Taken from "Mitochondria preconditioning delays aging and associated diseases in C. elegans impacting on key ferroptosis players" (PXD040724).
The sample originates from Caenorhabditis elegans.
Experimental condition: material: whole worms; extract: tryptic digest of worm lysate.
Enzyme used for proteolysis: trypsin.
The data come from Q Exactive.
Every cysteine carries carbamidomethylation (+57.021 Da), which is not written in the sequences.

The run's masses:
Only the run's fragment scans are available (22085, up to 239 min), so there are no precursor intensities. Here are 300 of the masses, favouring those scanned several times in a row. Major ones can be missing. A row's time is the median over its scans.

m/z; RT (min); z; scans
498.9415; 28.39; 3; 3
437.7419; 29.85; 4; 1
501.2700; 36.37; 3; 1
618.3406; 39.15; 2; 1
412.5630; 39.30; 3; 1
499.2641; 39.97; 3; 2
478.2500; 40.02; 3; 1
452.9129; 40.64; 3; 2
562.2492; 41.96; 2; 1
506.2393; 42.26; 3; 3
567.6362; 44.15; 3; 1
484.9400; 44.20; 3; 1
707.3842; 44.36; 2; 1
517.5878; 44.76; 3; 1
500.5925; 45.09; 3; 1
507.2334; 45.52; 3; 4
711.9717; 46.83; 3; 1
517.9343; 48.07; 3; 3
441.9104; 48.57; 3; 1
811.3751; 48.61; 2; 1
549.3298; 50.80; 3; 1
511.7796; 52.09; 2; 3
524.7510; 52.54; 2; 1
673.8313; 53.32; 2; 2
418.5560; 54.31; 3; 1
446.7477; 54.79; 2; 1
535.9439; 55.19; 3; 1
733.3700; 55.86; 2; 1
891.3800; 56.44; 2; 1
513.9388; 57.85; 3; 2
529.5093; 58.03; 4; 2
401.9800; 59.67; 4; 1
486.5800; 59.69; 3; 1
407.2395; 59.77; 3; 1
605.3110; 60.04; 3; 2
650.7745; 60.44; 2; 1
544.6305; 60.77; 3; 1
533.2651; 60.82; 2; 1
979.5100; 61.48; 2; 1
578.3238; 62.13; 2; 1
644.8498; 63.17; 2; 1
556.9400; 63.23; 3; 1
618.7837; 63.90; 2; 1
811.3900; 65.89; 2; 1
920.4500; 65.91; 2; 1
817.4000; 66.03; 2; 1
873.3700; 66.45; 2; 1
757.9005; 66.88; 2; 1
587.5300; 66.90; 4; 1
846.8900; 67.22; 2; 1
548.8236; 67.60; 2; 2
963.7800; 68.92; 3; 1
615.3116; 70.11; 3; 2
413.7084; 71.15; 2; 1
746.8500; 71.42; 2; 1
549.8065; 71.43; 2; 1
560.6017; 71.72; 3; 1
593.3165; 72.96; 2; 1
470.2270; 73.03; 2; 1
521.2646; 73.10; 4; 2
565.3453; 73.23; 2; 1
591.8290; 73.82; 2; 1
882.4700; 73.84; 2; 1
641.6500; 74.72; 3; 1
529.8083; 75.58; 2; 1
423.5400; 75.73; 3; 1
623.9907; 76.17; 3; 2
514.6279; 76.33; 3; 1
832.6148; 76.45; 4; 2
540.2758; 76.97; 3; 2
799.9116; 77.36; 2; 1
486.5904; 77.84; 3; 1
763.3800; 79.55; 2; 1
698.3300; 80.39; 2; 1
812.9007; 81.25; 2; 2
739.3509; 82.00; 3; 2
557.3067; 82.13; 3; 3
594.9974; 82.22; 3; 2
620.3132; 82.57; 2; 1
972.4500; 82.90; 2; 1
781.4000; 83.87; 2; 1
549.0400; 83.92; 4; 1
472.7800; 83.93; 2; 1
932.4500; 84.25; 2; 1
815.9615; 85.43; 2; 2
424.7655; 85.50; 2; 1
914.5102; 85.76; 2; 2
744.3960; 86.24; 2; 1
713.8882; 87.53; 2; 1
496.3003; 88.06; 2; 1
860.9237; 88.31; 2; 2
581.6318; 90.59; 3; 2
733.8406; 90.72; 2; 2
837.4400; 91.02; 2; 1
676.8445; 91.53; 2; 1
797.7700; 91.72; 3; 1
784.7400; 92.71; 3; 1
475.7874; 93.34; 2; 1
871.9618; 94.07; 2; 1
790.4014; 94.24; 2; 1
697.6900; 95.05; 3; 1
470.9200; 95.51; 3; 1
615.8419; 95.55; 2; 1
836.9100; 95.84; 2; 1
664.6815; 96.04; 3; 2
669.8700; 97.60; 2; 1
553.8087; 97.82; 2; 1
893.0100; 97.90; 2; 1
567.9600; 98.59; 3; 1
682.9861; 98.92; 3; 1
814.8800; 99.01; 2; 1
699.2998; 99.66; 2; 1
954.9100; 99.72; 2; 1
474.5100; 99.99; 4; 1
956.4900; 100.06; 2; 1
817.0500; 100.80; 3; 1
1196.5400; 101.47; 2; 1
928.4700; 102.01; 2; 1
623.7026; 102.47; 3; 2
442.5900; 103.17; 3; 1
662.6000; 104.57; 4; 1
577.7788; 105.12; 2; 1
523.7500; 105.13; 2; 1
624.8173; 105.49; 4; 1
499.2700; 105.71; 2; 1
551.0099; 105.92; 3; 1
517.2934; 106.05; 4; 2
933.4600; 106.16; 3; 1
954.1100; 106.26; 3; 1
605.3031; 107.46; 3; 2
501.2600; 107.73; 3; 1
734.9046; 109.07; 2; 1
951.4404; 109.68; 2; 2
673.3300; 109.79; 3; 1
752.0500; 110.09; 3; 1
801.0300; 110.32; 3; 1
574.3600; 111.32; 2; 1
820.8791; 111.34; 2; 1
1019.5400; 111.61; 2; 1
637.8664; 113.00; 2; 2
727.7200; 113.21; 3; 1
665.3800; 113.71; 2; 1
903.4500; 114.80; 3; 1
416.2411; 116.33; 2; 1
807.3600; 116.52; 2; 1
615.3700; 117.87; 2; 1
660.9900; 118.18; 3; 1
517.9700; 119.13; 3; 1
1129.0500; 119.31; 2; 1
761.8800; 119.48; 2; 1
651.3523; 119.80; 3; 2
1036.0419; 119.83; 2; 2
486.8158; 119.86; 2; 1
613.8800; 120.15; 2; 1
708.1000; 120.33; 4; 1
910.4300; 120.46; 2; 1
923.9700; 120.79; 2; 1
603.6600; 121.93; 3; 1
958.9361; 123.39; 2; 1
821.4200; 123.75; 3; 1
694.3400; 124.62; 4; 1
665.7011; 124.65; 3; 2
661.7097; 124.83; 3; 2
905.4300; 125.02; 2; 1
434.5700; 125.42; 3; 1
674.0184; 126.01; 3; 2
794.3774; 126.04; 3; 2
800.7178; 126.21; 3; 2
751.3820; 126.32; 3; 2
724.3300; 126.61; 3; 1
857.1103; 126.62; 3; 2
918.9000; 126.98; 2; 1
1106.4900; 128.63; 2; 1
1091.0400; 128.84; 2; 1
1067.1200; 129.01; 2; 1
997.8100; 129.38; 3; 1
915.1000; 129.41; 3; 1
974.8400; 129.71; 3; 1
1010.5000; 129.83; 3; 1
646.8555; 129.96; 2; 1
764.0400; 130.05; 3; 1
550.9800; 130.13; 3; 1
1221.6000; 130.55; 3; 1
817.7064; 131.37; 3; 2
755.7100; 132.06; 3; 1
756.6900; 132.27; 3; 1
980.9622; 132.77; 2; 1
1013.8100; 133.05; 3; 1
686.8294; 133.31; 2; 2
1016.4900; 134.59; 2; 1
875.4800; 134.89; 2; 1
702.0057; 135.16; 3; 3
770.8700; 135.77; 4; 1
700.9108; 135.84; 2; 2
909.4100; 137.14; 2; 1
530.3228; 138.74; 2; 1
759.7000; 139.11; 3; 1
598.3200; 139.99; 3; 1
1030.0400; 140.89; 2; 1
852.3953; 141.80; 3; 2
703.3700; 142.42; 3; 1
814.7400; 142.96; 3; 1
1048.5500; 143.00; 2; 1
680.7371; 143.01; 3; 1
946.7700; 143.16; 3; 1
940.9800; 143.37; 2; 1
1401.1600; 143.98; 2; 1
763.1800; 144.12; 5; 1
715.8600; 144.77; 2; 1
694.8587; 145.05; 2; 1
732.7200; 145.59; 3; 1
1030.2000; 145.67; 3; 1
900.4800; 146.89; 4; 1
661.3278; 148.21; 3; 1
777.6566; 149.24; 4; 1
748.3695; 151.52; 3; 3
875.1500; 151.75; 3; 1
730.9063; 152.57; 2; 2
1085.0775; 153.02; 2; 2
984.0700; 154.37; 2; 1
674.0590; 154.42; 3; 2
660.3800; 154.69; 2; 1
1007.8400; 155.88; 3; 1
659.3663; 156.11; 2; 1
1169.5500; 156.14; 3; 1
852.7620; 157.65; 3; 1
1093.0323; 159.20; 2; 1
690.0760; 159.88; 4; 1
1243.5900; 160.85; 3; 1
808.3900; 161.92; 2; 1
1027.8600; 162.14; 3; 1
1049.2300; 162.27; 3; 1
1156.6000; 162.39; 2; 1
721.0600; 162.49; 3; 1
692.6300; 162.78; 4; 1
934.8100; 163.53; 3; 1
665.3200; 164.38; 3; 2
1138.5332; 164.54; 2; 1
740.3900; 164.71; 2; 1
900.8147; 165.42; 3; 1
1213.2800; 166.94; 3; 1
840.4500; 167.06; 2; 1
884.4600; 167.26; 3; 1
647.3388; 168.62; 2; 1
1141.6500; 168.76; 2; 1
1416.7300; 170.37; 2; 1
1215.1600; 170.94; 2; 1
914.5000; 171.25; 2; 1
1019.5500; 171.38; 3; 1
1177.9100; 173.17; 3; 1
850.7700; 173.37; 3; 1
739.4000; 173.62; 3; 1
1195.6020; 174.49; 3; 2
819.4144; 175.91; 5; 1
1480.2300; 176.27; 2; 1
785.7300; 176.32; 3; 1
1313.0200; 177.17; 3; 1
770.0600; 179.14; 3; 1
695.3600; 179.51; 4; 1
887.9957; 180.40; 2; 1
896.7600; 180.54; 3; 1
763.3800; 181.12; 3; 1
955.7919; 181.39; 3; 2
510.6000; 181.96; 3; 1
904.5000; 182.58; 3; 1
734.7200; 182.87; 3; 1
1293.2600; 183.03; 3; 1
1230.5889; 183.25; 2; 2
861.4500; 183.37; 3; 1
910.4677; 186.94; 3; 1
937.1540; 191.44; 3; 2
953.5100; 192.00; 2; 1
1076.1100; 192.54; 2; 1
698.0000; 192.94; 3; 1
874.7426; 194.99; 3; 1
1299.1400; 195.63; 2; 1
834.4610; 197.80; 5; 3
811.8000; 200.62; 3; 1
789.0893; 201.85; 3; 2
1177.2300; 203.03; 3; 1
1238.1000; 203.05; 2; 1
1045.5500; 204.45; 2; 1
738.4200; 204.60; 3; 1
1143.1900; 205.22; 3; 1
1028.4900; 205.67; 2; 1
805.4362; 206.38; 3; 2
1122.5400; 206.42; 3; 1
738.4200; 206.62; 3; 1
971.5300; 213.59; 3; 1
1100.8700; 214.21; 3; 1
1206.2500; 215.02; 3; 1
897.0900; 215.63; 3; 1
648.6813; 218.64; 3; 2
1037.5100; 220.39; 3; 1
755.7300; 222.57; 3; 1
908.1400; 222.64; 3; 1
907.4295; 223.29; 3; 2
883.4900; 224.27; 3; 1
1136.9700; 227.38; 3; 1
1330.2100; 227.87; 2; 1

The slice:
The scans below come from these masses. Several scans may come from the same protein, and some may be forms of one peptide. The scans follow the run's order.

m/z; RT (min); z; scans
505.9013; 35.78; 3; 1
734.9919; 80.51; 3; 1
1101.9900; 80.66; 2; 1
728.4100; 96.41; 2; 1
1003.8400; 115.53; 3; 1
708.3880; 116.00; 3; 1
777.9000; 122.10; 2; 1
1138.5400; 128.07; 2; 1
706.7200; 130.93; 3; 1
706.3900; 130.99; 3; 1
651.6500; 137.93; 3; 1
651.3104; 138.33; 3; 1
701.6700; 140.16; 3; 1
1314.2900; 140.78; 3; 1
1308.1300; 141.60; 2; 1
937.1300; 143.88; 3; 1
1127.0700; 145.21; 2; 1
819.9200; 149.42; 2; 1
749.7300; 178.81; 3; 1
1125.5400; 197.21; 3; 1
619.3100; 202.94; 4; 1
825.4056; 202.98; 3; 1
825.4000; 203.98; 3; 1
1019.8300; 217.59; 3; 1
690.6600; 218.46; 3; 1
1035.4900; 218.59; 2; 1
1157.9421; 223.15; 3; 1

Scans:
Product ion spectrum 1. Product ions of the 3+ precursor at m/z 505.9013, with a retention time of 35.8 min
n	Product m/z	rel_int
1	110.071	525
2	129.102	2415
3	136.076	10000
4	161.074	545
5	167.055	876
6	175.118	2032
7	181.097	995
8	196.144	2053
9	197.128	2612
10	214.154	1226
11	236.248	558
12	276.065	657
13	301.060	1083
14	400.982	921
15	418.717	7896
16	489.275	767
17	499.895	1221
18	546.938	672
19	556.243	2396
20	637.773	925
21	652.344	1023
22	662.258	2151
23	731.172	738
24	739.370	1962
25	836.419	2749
Peak labels: [(175.118, "y1 +R"), (489.275, "y4 +AKD"), (652.344, "y5 +Y"), (739.370, "y6 +S"), (836.419, "y7 +P"), (418.717, "y7 2+"), (556.243, "y9 2+ +CD"), (637.773, "y10 2+ +Y"), (662.258, "b5-H2O"), (214.154, "a2"), (499.895, "p-H2O 3+"), (276.065, "int CD"), (136.076, "imm(Y)")]
Shortlist: {"QIYCDPSYAKDR": "99%"}
From: Rab GDP dissociation inhibitor (gdi-1, G5EBR1)

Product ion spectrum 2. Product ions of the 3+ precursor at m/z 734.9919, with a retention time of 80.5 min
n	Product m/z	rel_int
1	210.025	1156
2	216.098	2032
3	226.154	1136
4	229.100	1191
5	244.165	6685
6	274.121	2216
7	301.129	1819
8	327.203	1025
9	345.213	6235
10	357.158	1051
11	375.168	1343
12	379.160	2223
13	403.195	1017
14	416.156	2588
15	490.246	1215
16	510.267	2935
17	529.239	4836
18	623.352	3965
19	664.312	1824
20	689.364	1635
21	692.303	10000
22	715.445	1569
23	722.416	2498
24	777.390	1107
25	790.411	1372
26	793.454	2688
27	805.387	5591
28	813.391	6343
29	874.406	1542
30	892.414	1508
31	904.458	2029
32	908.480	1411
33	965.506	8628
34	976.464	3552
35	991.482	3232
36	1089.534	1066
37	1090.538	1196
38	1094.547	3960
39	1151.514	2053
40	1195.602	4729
Peak labels: [(244.165, "y2 +PK"), (345.213, "y3 +T"), (689.364, "y6 +NMV"), (790.411, "y7 +T"), (904.458, "y8 +N"), (991.482, "y9 +S"), (1151.514, "y10 +C"), (301.129, "b2 +HY"), (416.156, "b3 +D"), (529.239, "b4 +I"), (692.303, "b5 +Y"), (805.387, "b6 +I"), (403.195, "b6 2+"), (892.414, "b7 +S"), (226.154, "y2-H2O"), (327.203, "y3-H2O"), (874.406, "b7-H2O"), (664.312, "a5"), (777.390, "a6"), (216.098, "int NT")]
Shortlist: {"HYDIYISCCSNTNMVTPK": "99%"}
From: Rab GDP dissociation inhibitor (gdi-1, G5EBR1)
Probable co-eluting peptide: AAMTEGDAVITAYR, charge 2, m/z 734.86; its peaks: b3 274.121, b4 375.168, y4 510.267, y5 623.352, y6 722.416, y7 793.454, y8 908.480, y9 965.506, y10 1094.547

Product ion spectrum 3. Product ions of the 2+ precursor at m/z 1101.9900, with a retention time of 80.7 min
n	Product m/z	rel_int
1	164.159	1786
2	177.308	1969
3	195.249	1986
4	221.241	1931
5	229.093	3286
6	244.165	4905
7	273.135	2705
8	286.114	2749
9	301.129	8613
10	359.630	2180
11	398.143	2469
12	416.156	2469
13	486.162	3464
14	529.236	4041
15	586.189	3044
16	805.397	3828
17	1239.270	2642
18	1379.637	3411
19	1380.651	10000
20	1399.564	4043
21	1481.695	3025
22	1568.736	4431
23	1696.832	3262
Same neutral mass as scan 2, at another charge and at about the same time. Shared peaks include scan 2's b2, b3, b4 and y2.
Peak labels: [(244.165, "y2 +PK"), (301.129, "b2 +HY"), (416.156, "b3 +D"), (529.236, "b4 +I"), (398.143, "b3-H2O"), (273.135, "a2")]
Shortlist: {"HYDIYISCCSNTNMVTPK": "90%"}
From: Rab GDP dissociation inhibitor (gdi-1, G5EBR1)

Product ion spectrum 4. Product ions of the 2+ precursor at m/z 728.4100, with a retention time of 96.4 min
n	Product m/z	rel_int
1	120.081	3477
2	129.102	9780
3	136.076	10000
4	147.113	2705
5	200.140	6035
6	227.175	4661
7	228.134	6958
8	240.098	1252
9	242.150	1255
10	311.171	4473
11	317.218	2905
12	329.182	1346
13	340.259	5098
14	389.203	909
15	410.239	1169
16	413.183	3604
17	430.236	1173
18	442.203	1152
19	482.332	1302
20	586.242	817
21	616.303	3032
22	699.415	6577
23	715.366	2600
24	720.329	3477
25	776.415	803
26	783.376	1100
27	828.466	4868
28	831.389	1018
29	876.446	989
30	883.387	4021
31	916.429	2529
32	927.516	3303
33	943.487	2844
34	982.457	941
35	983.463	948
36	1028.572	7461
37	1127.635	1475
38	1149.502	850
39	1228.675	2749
Peak labels: [(699.415, "y6"), (828.466, "y7 +E"), (927.516, "y8 +V"), (1028.572, "y9 +T"), (1127.635, "y10 +V"), (1228.675, "y11 +T"), (228.134, "b2 +NL"), (329.182, "b3 +T"), (311.171, "b3-H2O"), (410.239, "b4-H2O"), (200.140, "a2")]
Shortlist: {"NLTVTVEPNITVR": "99%"}
From: Delta(24)-sterol reductase (CELE_Y7A5A.1, Q9XVZ2)

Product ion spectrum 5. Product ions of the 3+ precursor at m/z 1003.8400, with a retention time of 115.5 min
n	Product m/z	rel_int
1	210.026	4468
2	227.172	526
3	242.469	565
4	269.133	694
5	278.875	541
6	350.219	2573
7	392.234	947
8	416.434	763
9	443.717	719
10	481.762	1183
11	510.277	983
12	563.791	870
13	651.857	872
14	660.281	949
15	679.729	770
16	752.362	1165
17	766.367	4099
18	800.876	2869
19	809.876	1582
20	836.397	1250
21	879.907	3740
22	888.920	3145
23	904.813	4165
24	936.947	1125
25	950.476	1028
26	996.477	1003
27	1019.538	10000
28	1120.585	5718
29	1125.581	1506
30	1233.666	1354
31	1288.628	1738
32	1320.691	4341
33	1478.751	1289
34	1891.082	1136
Peak labels: [(1019.538, "y8"), (510.277, "y8 2+"), (1120.585, "y9 +T"), (1233.666, "y10 +L"), (1320.691, "y11 +S"), (1478.751, "y13 +SA"), (350.219, "b3 +VLH"), (481.762, "b8 2+"), (1125.581, "b9 +Y"), (1288.628, "b10 +Y"), (766.367, "b13 2+ +GGE"), (809.876, "b14 2+ +S"), (888.920, "b16 2+ +AS"), (651.857, "y11-H2O 2+"), (800.876, "b14-H2O 2+"), (836.397, "b15-H2O 2+"), (879.907, "b16-H2O 2+"), (936.947, "b17-NH3 2+")]
Shortlist: {"VLHIDRNNYYGGESASLTPLEQLYEK": "90%"}
From: Rab GDP dissociation inhibitor (gdi-1, G5EBR1)

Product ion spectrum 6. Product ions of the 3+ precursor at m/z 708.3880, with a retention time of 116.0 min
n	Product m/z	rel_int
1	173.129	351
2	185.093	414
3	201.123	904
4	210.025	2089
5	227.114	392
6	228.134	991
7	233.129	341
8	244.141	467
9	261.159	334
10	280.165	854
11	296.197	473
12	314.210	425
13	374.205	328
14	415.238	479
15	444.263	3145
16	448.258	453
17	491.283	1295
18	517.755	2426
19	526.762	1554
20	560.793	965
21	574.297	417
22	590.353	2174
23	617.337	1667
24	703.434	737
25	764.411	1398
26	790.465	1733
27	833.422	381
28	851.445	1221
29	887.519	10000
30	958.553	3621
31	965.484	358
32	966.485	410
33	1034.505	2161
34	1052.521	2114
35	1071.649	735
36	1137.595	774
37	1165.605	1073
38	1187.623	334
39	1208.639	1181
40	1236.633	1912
Peak labels: [(491.283, "y5"), (590.353, "y6 +V"), (703.434, "y7 +I"), (790.465, "y8 +S"), (887.519, "y9 +P"), (444.263, "y9 2+"), (958.553, "y10 +A"), (1071.649, "y11 +L"), (244.141, "b2 +SR"), (617.337, "b5 +PYL"), (764.411, "b6 +F"), (851.445, "b7 +S"), (965.484, "b8 +N"), (1052.521, "b9 +S"), (526.762, "b9 2+"), (1165.605, "b10 +L"), (1236.633, "b11 +A"), (227.114, "b2-NH3"), (833.422, "b7-H2O"), (1034.505, "b9-H2O"), (517.755, "b9-H2O 2+"), (574.297, "b10-H2O 2+"), (1208.639, "a11"), (173.129, "int SL-CO"), (185.093, "int PS"), (201.123, "int SL"), (261.159, "int LF"), (374.205, "int PYL"), (966.485, "b8 iso1")]
Shortlist: {"SRPYLFSNSLAPSIVGSSIK": "99%"}
From: Aminotransferase class I/classII large domain-containing protein (CELE_T25B9.1, Q22768)

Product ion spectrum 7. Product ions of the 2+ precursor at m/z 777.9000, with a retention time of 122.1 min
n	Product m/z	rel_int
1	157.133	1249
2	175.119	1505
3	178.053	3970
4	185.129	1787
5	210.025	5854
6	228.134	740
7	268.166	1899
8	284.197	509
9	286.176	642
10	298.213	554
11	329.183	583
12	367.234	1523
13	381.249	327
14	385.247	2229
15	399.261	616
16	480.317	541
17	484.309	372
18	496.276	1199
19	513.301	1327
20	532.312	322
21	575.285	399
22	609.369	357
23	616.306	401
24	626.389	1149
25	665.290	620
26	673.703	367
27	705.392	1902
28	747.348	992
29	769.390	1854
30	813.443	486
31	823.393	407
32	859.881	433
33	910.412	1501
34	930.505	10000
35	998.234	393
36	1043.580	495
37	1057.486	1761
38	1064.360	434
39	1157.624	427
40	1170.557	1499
Peak labels: [(175.119, "y1 +R"), (616.306, "y5"), (747.348, "y6 +M"), (910.412, "y7 +Y"), (1057.486, "y8 +F"), (1170.557, "y9 +L"), (185.129, "b2 +IA"), (286.176, "b3 +T"), (385.247, "b4 +V"), (268.166, "b3-H2O"), (367.234, "b4-H2O"), (480.317, "b5-H2O"), (157.133, "a2"), (769.390, "p-NH3 2+")]
Shortlist: {"IATVLFYMSQPER": "99%"}
From: Prolyl 4-hydroxylase subunit alpha-2 (phy-2, Q20065)

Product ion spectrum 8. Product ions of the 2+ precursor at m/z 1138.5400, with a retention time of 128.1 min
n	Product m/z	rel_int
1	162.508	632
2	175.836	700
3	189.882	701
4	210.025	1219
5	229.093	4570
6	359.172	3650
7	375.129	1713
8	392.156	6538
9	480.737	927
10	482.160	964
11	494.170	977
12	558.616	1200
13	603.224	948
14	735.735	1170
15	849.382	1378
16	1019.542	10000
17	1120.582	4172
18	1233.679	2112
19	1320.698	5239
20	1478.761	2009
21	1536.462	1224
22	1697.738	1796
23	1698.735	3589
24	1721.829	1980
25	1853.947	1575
Compared with scan 5, this peptide measures about 733.43 Da lighter. Recurring here: that scan's y8, y9, y10, y11 and y13. Shifted by that mass: scan 5's b9 to 392.156 (b3 here).
Peak labels: [(1019.542, "y8"), (1120.582, "y9 +T"), (1233.679, "y10 +L"), (1320.698, "y11 +S"), (1478.761, "y13 +SA"), (1721.829, "y16 +GGE"), (229.093, "b2 +NN"), (392.156, "b3 +Y"), (375.129, "b3-NH3")]
Shortlist: {"NNYYGGESASLTPLEQLYEK": "90%"}
From: Rab GDP dissociation inhibitor (gdi-1, G5EBR1)

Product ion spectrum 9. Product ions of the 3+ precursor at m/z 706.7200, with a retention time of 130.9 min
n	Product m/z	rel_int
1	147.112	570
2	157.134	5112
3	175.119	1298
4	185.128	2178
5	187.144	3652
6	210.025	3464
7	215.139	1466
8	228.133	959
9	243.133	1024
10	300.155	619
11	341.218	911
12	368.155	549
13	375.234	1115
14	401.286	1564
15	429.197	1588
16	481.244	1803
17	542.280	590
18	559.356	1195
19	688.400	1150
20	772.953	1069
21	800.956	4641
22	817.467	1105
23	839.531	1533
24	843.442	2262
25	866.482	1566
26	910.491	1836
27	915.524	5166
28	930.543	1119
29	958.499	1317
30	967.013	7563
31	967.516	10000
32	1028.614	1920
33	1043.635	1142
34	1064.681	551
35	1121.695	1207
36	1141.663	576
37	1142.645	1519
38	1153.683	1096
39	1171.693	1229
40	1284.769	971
Peak labels: [(175.119, "y1 +R"), (401.286, "y3 +LL"), (839.531, "y7"), (1064.681, "y9 +PK"), (1121.695, "y10 +G"), (800.956, "y15 2+"), (866.482, "y16 2+ +M"), (967.013, "y19 2+ +GGS"), (185.128, "b2 +AL"), (958.499, "y19-NH3 2+"), (157.134, "a2"), (228.133, "int LGG"), (967.516, "y19 2+ iso1")]
Shortlist: {"ALGGSMGGYTTGPKPLIDLLR via the M+1 peak": "90%"}
From: Aminotransferase class I/classII large domain-containing protein (CELE_T25B9.1, Q22768)

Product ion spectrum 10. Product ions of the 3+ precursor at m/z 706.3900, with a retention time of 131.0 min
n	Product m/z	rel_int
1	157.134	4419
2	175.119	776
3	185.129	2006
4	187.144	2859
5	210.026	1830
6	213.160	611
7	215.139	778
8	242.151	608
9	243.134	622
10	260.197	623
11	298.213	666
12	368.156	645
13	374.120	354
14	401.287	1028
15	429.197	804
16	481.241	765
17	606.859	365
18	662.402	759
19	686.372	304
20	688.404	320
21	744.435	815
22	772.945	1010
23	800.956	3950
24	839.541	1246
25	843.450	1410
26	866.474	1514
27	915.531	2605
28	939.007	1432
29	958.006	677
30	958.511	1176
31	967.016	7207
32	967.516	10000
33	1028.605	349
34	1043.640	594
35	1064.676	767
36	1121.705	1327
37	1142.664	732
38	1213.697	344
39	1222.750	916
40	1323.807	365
Peak labels: [(175.119, "y1 +R"), (401.287, "y3 +LL"), (839.541, "y7"), (1064.676, "y9 +PK"), (1121.705, "y10 +G"), (1222.750, "y11 +T"), (1323.807, "y12 +T"), (662.402, "y12 2+"), (800.956, "y15 2+ +GGY"), (866.474, "y16 2+ +M"), (967.016, "y19 2+ +GGS"), (185.129, "b2 +AL"), (242.151, "b3 +G"), (958.006, "y19-H2O 2+"), (958.511, "y19-NH3 2+"), (157.134, "a2"), (967.516, "y19 2+ iso1")]
Shortlist: {"ALGGSMGGYTTGPKPLIDLLR": "99%"}
From: Aminotransferase class I/classII large domain-containing protein (CELE_T25B9.1, Q22768)
Probable co-eluting peptide: EAANLLNEALSIR, charge 2, m/z 707.39; its peaks: y6 688.404, y8 915.531, y9 1028.605, y11 1213.697

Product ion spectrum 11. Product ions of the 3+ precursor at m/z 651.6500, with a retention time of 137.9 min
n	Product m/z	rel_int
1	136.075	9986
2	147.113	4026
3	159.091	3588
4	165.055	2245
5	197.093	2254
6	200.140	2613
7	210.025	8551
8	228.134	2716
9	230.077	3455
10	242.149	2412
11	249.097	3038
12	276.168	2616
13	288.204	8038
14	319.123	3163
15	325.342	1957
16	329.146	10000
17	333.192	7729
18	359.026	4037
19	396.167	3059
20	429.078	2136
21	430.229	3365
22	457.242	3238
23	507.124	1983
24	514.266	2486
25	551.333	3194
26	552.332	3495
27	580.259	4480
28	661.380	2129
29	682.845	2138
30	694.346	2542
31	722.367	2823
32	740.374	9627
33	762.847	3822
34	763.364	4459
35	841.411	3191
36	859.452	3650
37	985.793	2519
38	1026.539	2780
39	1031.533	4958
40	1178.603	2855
Peak labels: [(147.113, "y1 +K"), (457.242, "y3 +FY"), (740.374, "y5 +PW"), (1031.533, "y7 +YK"), (1178.603, "y8 +F"), (682.845, "y9 2+ +W"), (329.146, "b3 +VND"), (197.093, "b2-NH3"), (136.075, "imm(Y)"), (159.091, "imm(W)")]
Shortlist: {"VNDVCWFYKPWFYK via the M+1 peak": "99%"}
From: Delta(24)-sterol reductase (CELE_Y7A5A.1, Q9XVZ2)

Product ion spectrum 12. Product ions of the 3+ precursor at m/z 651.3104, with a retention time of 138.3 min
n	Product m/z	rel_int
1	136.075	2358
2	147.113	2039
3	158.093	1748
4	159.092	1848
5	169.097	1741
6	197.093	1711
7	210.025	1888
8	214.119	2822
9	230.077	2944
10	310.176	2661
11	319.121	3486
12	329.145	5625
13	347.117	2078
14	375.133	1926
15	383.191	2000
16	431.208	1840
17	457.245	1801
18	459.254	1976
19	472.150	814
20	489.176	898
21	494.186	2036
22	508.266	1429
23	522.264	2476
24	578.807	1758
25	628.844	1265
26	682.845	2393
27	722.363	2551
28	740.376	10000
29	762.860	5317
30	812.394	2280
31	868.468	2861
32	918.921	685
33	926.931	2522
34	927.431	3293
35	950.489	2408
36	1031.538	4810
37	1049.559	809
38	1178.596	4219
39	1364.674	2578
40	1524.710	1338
Peak labels: [(147.113, "y1 +K"), (310.176, "y2 +Y"), (457.245, "y3 +F"), (740.376, "y5 +PW"), (868.468, "y6 +K"), (1031.538, "y7 +Y"), (1178.596, "y8 +F"), (1364.674, "y9 +W"), (682.845, "y9 2+"), (1524.710, "y10 +C"), (762.860, "y10 2+"), (812.394, "y11 2+ +V"), (926.931, "y13 2+ +ND"), (214.119, "b2 +VN"), (329.145, "b3 +D"), (197.093, "b2-NH3"), (230.077, "int ND"), (319.121, "int CW-CO"), (347.117, "int CW"), (375.133, "int DVC"), (431.208, "int PWF"), (489.176, "int NDVC"), (494.186, "int CWF"), (136.075, "imm(Y)"), (159.092, "imm(W)"), (927.431, "y13 2+ iso1")]
Shortlist: {"VNDVCWFYKPWFYK": "99%"}
From: Delta(24)-sterol reductase (CELE_Y7A5A.1, Q9XVZ2)

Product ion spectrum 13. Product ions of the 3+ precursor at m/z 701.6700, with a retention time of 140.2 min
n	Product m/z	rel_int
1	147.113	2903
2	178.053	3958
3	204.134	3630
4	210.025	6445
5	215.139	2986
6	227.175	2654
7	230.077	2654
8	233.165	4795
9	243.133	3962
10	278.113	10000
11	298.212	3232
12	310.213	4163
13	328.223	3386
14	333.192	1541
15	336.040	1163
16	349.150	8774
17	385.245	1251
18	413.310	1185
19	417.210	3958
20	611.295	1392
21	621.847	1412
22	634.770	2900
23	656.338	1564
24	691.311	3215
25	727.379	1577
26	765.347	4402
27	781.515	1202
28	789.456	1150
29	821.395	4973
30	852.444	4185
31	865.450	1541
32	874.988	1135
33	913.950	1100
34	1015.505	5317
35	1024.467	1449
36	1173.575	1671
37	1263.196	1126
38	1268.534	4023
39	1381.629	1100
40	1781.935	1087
Peak labels: [(147.113, "y1 +K"), (204.134, "y2 +G"), (656.338, "y6"), (727.379, "y7 +A"), (1024.467, "y9 +CH"), (1268.534, "y11 +DE"), (634.770, "y11 2+"), (1381.629, "y12 +I"), (691.311, "y12 2+"), (821.395, "y14 2+ +LF"), (278.113, "b2 +YN"), (349.150, "b3 +A"), (333.192, "y3-H2O"), (298.212, "int ALL")]
Shortlist: {"YNALLFIDECHATGFFGK": "99%"}
From: Aminotransferase class I/classII large domain-containing protein (CELE_T25B9.1, Q22768)

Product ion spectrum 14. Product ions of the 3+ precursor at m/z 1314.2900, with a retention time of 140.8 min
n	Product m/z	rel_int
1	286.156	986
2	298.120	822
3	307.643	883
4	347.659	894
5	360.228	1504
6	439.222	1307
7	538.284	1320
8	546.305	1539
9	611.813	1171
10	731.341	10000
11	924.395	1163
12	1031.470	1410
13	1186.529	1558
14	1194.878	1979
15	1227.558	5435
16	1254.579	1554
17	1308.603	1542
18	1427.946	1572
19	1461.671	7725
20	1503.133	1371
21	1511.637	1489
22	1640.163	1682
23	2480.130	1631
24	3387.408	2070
Peak labels: [(439.222, "y3 +YEK"), (538.284, "y4 +V"), (1227.558, "y10"), (1461.671, "y12 +PH"), (731.341, "y12 2+"), (360.228, "b3 +FLV"), (546.305, "b4 +W"), (1511.637, "y25-NH3 2+"), (286.156, "int VW")]
Shortlist: {"FLVWVQQFDENKEDTWQGLDPHNSTMQQVYEK via the M+1 peak": "40%", "FLVWVQQFDEN[+0.9840]KEDTWQGLDPHNSTMQQVYEK": "5%", "FLVWVQQFDENKEDTWQ[+0.9840]GLDPHNSTMQQVYEK": "5%", "another sequence or form": "50%"}
A deamidated peptide is hard to tell from a heavier isotope of the unmodified one.
From: Rab GDP dissociation inhibitor (gdi-1, G5EBR1), if the peptide is right

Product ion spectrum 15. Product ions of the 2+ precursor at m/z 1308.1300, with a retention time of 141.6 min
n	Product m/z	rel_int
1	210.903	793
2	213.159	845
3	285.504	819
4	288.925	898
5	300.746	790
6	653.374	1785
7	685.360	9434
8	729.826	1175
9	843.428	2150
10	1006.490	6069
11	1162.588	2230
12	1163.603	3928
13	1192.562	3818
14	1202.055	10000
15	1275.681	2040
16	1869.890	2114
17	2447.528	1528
Peak labels: [(685.360, "y6"), (843.428, "y8 +GT"), (1006.490, "y9 +Y"), (1162.588, "y11 +GV"), (1275.681, "y12 +L"), (1869.890, "y17"), (1202.055, "y22 2+"), (213.159, "b2 +LV")]
Shortlist: {"LVPGTN[+0.9840]YSMFNDLGVYGTPGQVER": "70%", "LVPGTNYSMFNDLGVYGTPGQVER via the M+1 peak": "15%", "another sequence or form": "15%"}
A deamidated peptide is hard to tell from a heavier isotope of the unmodified one.
From: Delta(24)-sterol reductase (CELE_Y7A5A.1, Q9XVZ2)

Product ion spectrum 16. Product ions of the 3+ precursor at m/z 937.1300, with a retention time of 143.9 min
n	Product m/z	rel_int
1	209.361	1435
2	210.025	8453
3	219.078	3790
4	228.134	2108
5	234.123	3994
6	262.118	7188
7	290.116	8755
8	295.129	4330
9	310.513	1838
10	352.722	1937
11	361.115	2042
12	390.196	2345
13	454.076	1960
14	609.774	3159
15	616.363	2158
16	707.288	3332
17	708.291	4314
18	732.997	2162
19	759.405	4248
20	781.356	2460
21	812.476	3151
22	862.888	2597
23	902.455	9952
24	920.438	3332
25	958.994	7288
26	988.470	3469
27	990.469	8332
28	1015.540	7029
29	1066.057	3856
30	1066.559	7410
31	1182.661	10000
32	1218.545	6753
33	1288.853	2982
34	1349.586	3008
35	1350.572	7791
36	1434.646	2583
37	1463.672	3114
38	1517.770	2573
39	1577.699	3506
Peak labels: [(390.196, "y4"), (616.363, "y6 +LL"), (812.476, "y8 +PV"), (1182.661, "y11 +PIC"), (759.405, "y14 2+ +PTH"), (902.455, "y17 2+ +GND"), (958.994, "y18 2+ +L"), (1015.540, "y19 2+ +I"), (1066.057, "y20 2+ +T"), (219.078, "b2 +SM"), (290.116, "b3 +A"), (990.469, "b19-H2O 2+"), (262.118, "a3"), (1066.559, "y20 2+ iso1")]
Shortlist: {"SMAANGFTILGNDPTHPICPVLLGDAK": "90%"}
From: Aminotransferase class I/classII large domain-containing protein (CELE_T25B9.1, Q22768)

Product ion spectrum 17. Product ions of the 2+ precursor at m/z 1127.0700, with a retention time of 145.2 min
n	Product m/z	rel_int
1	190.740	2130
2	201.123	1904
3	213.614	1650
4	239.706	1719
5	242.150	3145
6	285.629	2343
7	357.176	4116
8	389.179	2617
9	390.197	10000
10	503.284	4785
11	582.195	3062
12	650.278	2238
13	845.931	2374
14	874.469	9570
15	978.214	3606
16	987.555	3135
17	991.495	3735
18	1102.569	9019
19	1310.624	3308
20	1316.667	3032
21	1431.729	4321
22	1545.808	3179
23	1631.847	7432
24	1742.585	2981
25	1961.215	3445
Peak labels: [(390.197, "y4"), (503.284, "y5 +I"), (874.469, "y9"), (987.555, "y10 +L"), (1102.569, "y11 +D"), (1431.729, "y14 +DTL"), (1631.847, "y16 +SL"), (242.150, "b2 +LQ"), (357.176, "b3 +D"), (201.123, "int SL")]
Shortlist: {"LQDTYSLDTLDLSNGIIGGEK via the M+1 peak": "90%"}
From: Prolyl 4-hydroxylase subunit alpha-2 (phy-2, Q20065)

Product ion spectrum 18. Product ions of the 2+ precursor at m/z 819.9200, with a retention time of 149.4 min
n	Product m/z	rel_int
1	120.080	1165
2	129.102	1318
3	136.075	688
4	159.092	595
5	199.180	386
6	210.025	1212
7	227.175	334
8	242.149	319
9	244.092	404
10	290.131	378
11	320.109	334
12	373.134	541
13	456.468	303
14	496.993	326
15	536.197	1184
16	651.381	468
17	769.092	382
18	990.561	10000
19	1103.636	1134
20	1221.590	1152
Peak labels: [(651.381, "y5"), (990.561, "y8 +PLE"), (1103.636, "y9 +I"), (244.092, "b3 +GGE"), (373.134, "b4 +E"), (536.197, "b5 +Y"), (199.180, "int LL-CO"), (227.175, "int LL"), (136.075, "imm(Y)")]
Shortlist: {"GGEEYIPLESYLLR": "90%"}
From: Delta(24)-sterol reductase (CELE_Y7A5A.1, Q9XVZ2)

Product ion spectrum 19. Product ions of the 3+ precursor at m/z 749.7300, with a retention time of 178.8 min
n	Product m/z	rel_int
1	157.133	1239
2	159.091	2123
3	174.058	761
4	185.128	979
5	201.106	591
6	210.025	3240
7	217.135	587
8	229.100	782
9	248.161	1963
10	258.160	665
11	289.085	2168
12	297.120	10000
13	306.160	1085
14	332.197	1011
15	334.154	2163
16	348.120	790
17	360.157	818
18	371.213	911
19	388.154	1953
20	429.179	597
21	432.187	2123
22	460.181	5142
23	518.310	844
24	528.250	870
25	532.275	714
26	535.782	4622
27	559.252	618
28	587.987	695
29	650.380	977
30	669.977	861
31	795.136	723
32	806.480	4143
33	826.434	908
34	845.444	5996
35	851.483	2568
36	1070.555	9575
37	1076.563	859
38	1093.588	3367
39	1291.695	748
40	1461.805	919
Peak labels: [(518.310, "y4"), (826.434, "y7 +GNH"), (1070.555, "y9 +PF"), (535.782, "y9 2+"), (185.128, "b2 +AI"), (332.197, "b3 +F"), (157.133, "a2"), (348.120, "int ESM"), (159.091, "imm(W)")]
Shortlist: {"AIFWVVESMIPFGNHPVFR via the M+1 peak": "85%", "another sequence or form": "15%"}
From: Delta(24)-sterol reductase (CELE_Y7A5A.1, Q9XVZ2)

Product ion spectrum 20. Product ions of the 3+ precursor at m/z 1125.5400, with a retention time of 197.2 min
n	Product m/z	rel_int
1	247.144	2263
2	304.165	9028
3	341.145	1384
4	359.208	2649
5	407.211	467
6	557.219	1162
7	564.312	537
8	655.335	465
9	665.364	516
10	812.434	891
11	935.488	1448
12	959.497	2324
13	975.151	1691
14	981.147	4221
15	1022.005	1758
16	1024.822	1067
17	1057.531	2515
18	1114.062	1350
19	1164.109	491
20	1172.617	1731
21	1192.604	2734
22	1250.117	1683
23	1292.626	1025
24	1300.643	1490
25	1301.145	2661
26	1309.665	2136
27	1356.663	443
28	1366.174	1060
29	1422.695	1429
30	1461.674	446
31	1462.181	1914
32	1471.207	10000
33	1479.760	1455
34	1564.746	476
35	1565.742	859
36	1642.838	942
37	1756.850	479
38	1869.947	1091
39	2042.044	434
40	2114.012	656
Peak labels: [(564.312, "y4"), (665.364, "y5 +T"), (812.434, "y6 +F"), (959.497, "y7 +F"), (1172.617, "y9 +NV"), (1309.665, "y10 +H"), (655.335, "y10 2+"), (1479.760, "y12 +GL"), (1642.838, "y13 +Y"), (1756.850, "y14 +N"), (1869.947, "y15 +L"), (935.488, "y15 2+"), (2042.044, "y17 +GD"), (1164.109, "y20 2+ +TLA"), (1192.604, "y21 2+ +G"), (1250.117, "y22 2+ +D"), (1300.643, "y23 2+ +T"), (1564.746, "y28 2+"), (247.144, "b2 +FV"), (304.165, "b3 +G"), (1292.626, "y10-NH3"), (1356.663, "y24-NH3 2+"), (1461.674, "b27-H2O 2+"), (1462.181, "b27-NH3 2+"), (341.145, "int PNE"), (557.219, "int PNETD"), (1301.145, "y23 2+ iso1")]
Shortlist: {"FVGMPNETDGTLAGDLNYGLHNVFFTELFR": "99%"}
From: Probable NADH dehydrogenase [ubiquinone] iron-sulfur protein 8, mitochondrial (ndus-8, Q22619)

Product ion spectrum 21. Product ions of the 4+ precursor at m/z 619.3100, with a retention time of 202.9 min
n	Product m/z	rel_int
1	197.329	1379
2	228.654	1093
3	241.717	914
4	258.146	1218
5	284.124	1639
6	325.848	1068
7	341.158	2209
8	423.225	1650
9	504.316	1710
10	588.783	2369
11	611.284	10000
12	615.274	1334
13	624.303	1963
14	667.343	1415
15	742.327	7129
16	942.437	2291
Peak labels: [(423.225, "y3 +FEK"), (611.284, "y5 +GM"), (742.327, "y6 +M"), (942.437, "y8 +SL"), (504.316, "b4"), (588.783, "b10 2+"), (624.303, "b11 2+ +A"), (258.146, "y2-H2O"), (284.124, "int PAD")]
Shortlist: {"IYKVPADEMEALATSLMGMFEK": "90%"}
From: Rab GDP dissociation inhibitor (gdi-1, G5EBR1)

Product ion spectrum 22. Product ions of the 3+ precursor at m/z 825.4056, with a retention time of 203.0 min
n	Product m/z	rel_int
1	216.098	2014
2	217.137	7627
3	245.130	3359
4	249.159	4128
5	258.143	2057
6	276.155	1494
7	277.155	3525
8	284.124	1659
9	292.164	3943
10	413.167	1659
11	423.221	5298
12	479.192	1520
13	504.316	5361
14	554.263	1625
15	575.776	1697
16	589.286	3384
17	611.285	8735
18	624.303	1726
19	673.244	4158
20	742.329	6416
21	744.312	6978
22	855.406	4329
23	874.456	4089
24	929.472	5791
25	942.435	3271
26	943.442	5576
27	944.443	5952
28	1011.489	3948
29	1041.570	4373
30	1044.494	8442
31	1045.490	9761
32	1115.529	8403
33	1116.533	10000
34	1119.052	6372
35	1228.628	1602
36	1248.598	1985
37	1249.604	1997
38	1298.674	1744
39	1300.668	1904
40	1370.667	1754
Same neutral mass as scan 21, in a different charge state and at about the same time. Shared peaks include scan 21's b4, b11 2+, y3, y5, y6 and y8.
Peak labels: [(276.155, "y2 +EK"), (423.221, "y3 +F"), (554.263, "y4 +M"), (611.285, "y5 +G"), (742.329, "y6 +M"), (855.406, "y7 +L"), (942.435, "y8 +S"), (277.155, "b2 +IY"), (504.316, "b4 +KV"), (624.303, "b11 2+"), (258.143, "y2-H2O"), (249.159, "a2"), (284.124, "int PAD"), (413.167, "int PADE"), (673.244, "int PADEME")]
Shortlist: {"IYKVPADEMEALATSLMGMFEK": "99%"}
From: Rab GDP dissociation inhibitor (gdi-1, G5EBR1)

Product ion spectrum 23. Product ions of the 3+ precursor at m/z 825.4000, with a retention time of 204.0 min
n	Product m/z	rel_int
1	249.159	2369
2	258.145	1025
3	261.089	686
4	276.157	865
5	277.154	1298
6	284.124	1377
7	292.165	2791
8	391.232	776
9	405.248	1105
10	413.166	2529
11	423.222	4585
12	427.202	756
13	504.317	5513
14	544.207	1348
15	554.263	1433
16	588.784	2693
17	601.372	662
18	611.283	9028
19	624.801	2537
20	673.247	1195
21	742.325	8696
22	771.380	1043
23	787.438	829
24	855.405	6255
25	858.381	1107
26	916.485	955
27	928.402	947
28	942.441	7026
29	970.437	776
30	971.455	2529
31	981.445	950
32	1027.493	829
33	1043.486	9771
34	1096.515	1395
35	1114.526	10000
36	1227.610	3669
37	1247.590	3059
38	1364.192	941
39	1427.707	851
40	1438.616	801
Same precursor as scan 22. Recurring here: that scan's b4, y2, y3, y4, y5, y6, y7 and y8.
Peak labels: [(276.157, "y2 +EK"), (423.222, "y3 +F"), (554.263, "y4 +M"), (611.283, "y5 +G"), (742.325, "y6 +M"), (855.405, "y7 +L"), (942.441, "y8 +S"), (1043.486, "y9 +T"), (1114.526, "y10 +A"), (1227.610, "y11 +L"), (1427.707, "y13 +EA"), (277.154, "b2 +IY"), (405.248, "b3 +K"), (504.317, "b4 +V"), (601.372, "b5 +P"), (787.438, "b7 +AD"), (916.485, "b8 +E"), (588.784, "b10 2+ +ME"), (1247.590, "b11 +A"), (258.145, "y2-H2O"), (1096.515, "y10-H2O"), (928.402, "y17-H2O 2+"), (249.159, "a2"), (261.089, "int EM"), (284.124, "int PAD"), (292.165, "int YK"), (391.232, "int YKV"), (413.166, "int PADE"), (544.207, "int PADEM"), (673.247, "int PADEME")]
Shortlist: {"IYKVPADEMEALATSLMGMFEK": "90%"}
From: Rab GDP dissociation inhibitor (gdi-1, G5EBR1)

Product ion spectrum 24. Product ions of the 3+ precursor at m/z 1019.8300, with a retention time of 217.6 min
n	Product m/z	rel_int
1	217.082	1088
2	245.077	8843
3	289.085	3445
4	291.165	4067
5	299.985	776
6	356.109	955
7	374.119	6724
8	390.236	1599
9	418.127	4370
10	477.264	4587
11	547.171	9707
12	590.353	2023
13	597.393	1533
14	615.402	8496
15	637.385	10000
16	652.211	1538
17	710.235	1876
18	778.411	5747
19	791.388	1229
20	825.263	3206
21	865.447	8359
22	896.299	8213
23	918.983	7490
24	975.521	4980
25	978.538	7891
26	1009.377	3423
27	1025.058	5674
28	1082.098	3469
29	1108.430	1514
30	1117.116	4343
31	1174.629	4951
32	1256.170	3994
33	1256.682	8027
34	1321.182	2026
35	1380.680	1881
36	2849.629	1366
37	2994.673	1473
Peak labels: [(291.165, "y3 +SGK"), (390.236, "y4 +V"), (477.264, "y5 +S"), (590.353, "y6 +L"), (778.411, "y8 +GM"), (865.447, "y9 +S"), (978.538, "y10 +I"), (1380.680, "y13 +ECI"), (918.983, "y18 2+"), (975.521, "y19 2+ +L"), (1025.058, "y20 2+ +V"), (1117.116, "y22 2+ +AI"), (1174.629, "y23 2+ +D"), (1256.170, "y24 2+ +Y"), (289.085, "b2 +[+42.0106]-MD"), (418.127, "b3 +E"), (547.171, "b4 +E"), (710.235, "b5 +Y"), (825.263, "b6 +D"), (896.299, "b7 +A"), (1009.377, "b8 +I"), (217.082, "int DE-CO"), (245.077, "int DE"), (356.109, "int DEE-H2O"), (374.119, "int DEE"), (1256.682, "y24 2+ iso1")]
Shortlist: {"[+42.0106]-MDEEYDAIVLGTGLKECIISGMLSVSGK": "99%"}
From: Rab GDP dissociation inhibitor (gdi-1, G5EBR1)

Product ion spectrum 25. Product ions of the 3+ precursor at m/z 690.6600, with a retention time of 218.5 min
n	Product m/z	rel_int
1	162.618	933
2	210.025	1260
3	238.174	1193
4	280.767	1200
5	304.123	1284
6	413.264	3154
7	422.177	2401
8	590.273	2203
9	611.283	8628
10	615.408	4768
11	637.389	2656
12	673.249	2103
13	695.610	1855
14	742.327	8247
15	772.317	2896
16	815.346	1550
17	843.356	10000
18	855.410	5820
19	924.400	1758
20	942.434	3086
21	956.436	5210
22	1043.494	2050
Relative to scan 23, this peptide measures about 404.22 Da lighter. Shared peaks include scan 23's y5, y6, y7, y8 and y9. Moved by the same mass: scan 23's b11 to 843.356 (b8 here).
Peak labels: [(611.283, "y5"), (742.327, "y6 +M"), (855.410, "y7 +L"), (942.434, "y8 +S"), (1043.494, "y9 +T"), (772.317, "b7"), (843.356, "b8 +A"), (956.436, "b9 +L"), (673.249, "int PADEME")]
Shortlist: {"VPADEMEALATSLMGMFEK": "90%"}
From: Rab GDP dissociation inhibitor (gdi-1, G5EBR1)

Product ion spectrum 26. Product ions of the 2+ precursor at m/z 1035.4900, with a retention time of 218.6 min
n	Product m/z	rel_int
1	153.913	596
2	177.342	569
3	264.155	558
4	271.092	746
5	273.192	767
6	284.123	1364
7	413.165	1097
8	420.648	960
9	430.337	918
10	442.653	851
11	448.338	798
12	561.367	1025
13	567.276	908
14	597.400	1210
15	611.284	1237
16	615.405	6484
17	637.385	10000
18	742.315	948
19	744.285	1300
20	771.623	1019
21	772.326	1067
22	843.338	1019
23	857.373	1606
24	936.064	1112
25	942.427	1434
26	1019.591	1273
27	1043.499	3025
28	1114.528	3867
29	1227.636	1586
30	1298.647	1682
Same neutral mass as scan 25, in a different charge state and at about the same time. Shared peaks include that scan's b7, y5, y6, y8 and y9.
Peak labels: [(611.284, "y5"), (742.315, "y6 +M"), (942.427, "y8 +SL"), (1043.499, "y9 +T"), (1114.528, "y10 +A"), (1298.647, "y12 +AL"), (772.326, "b7"), (284.123, "int PAD"), (413.165, "int PADE")]
Shortlist: {"VPADEMEALATSLMGMFEK": "90%"}
From: Rab GDP dissociation inhibitor (gdi-1, G5EBR1)

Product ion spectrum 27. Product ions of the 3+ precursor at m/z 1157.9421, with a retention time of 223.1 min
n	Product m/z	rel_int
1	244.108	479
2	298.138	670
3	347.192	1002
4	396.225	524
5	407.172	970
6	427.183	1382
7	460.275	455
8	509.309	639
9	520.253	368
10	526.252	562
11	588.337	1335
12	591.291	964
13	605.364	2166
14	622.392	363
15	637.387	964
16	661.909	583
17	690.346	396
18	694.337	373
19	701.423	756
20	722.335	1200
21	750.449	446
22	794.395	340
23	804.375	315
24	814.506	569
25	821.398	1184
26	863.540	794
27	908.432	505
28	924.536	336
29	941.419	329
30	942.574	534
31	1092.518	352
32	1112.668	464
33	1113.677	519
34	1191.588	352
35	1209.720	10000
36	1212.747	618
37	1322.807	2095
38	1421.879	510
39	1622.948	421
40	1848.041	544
Peak labels: [(347.192, "y3 +AEK"), (460.275, "y4 +I"), (588.337, "y6 +GA"), (701.423, "y7 +L"), (814.506, "y8 +L"), (942.574, "y9 +Q"), (1112.668, "y11 +GL"), (1209.720, "y12 +P"), (605.364, "y12 2+"), (1322.807, "y13 +L"), (661.909, "y13 2+"), (1421.879, "y14 +V"), (1848.041, "y18"), (924.536, "y18 2+"), (244.108, "b2 +GW"), (407.172, "b3 +Y"), (520.253, "b4 +L"), (591.291, "b5 +A"), (722.335, "b6 +M"), (821.398, "b7 +V"), (908.432, "b8 +S"), (1092.518, "b10-H2O"), (1191.588, "b11-H2O"), (694.337, "a6"), (298.138, "int PEA"), (396.225, "int PGLQ"), (427.183, "int PEAE"), (509.309, "int PGLQL"), (526.252, "int PEAEV"), (622.392, "int PGLQLL"), (1113.677, "y11 iso1")]
Shortlist: {"GWYLAMVSTTVETANPEAEVLPGLQLLGAIAEK": "99%"}
From: Rab GDP dissociation inhibitor (gdi-1, G5EBR1)

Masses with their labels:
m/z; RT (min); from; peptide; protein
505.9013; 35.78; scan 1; QIYCDPSYAKDR; gdi-1
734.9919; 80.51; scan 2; HYDIYISCCSNTNMVTPK; gdi-1
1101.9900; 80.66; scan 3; HYDIYISCCSNTNMVTPK; gdi-1
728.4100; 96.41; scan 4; NLTVTVEPNITVR; Delta(24)-sterol reductase (Q9XVZ2)
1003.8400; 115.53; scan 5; VLHIDRNNYYGGESASLTPLEQLYEK; gdi-1
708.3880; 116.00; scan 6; SRPYLFSNSLAPSIVGSSIK; Aminotransferase class I/classII large domain-containing protein (Q22768)
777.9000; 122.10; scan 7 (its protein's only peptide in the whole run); IATVLFYMSQPER; phy-2 (rests on one peptide)
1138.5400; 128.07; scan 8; NNYYGGESASLTPLEQLYEK; gdi-1
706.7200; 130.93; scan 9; ALGGSMGGYTTGPKPLIDLLR via the M+1 peak; Aminotransferase class I/classII large domain-containing protein (Q22768)
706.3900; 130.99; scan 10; ALGGSMGGYTTGPKPLIDLLR; Aminotransferase class I/classII large domain-containing protein (Q22768)
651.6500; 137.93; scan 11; VNDVCWFYKPWFYK via the M+1 peak; Delta(24)-sterol reductase (Q9XVZ2)
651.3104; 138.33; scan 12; VNDVCWFYKPWFYK; Delta(24)-sterol reductase (Q9XVZ2)
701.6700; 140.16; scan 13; YNALLFIDECHATGFFGK; Aminotransferase class I/classII large domain-containing protein (Q22768)
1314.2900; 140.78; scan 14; FLVWVQQFDENKEDTWQGLDPHNSTMQQVYEK via the M+1 peak (only a guess); gdi-1, if the peptide is right
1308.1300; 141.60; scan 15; LVPGTN[+0.9840]YSMFNDLGVYGTPGQVER (uncertain); Delta(24)-sterol reductase (Q9XVZ2)
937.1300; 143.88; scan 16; SMAANGFTILGNDPTHPICPVLLGDAK; Aminotransferase class I/classII large domain-containing protein (Q22768)
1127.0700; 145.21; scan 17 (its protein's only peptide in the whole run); LQDTYSLDTLDLSNGIIGGEK via the M+1 peak; phy-2 (rests on one peptide)
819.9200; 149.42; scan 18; GGEEYIPLESYLLR; Delta(24)-sterol reductase (Q9XVZ2)
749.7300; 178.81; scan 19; AIFWVVESMIPFGNHPVFR via the M+1 peak; Delta(24)-sterol reductase (Q9XVZ2)
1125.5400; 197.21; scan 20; FVGMPNETDGTLAGDLNYGLHNVFFTELFR; ndus-8
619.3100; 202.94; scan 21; IYKVPADEMEALATSLMGMFEK; gdi-1
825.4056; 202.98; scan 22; IYKVPADEMEALATSLMGMFEK; gdi-1
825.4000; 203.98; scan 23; IYKVPADEMEALATSLMGMFEK; gdi-1
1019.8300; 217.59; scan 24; [+42.0106]-MDEEYDAIVLGTGLKECIISGMLSVSGK; gdi-1
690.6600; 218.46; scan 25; VPADEMEALATSLMGMFEK; gdi-1
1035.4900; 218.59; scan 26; VPADEMEALATSLMGMFEK; gdi-1
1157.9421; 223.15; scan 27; GWYLAMVSTTVETANPEAEVLPGLQLLGAIAEK; gdi-1

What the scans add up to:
- Scans 1, 2, 3, 5, 8, 21, 22, 23, 24, 25, 26 and 27: 8 peptides of Rab GDP dissociation inhibitor (gdi-1, G5EBR1). These scans cover residues 1-28, 30-55, 117-138, 280-291 and 330-380 of its 444 residues. Scan 14 may belong here too.
- Scans 4, 11, 12, 15, 18 and 19: 5 peptides of Delta(24)-sterol reductase (CELE_Y7A5A.1, Q9XVZ2). These scans cover residues 115-127, 288-301, 310-323, 327-345 and 430-453 of its 538 residues.
- Scans 6, 9, 10, 13 and 16: 4 peptides of Aminotransferase class I/classII large domain-containing protein (CELE_T25B9.1, Q22768). These scans cover residues 209-226, 249-269, 272-291 and 316-342 of its 403 residues.
- Scans 7 and 17: 2 peptides of Prolyl 4-hydroxylase subunit alpha-2 (phy-2, Q20065). These scans cover residues 138-158 and 440-452 of its 539 residues.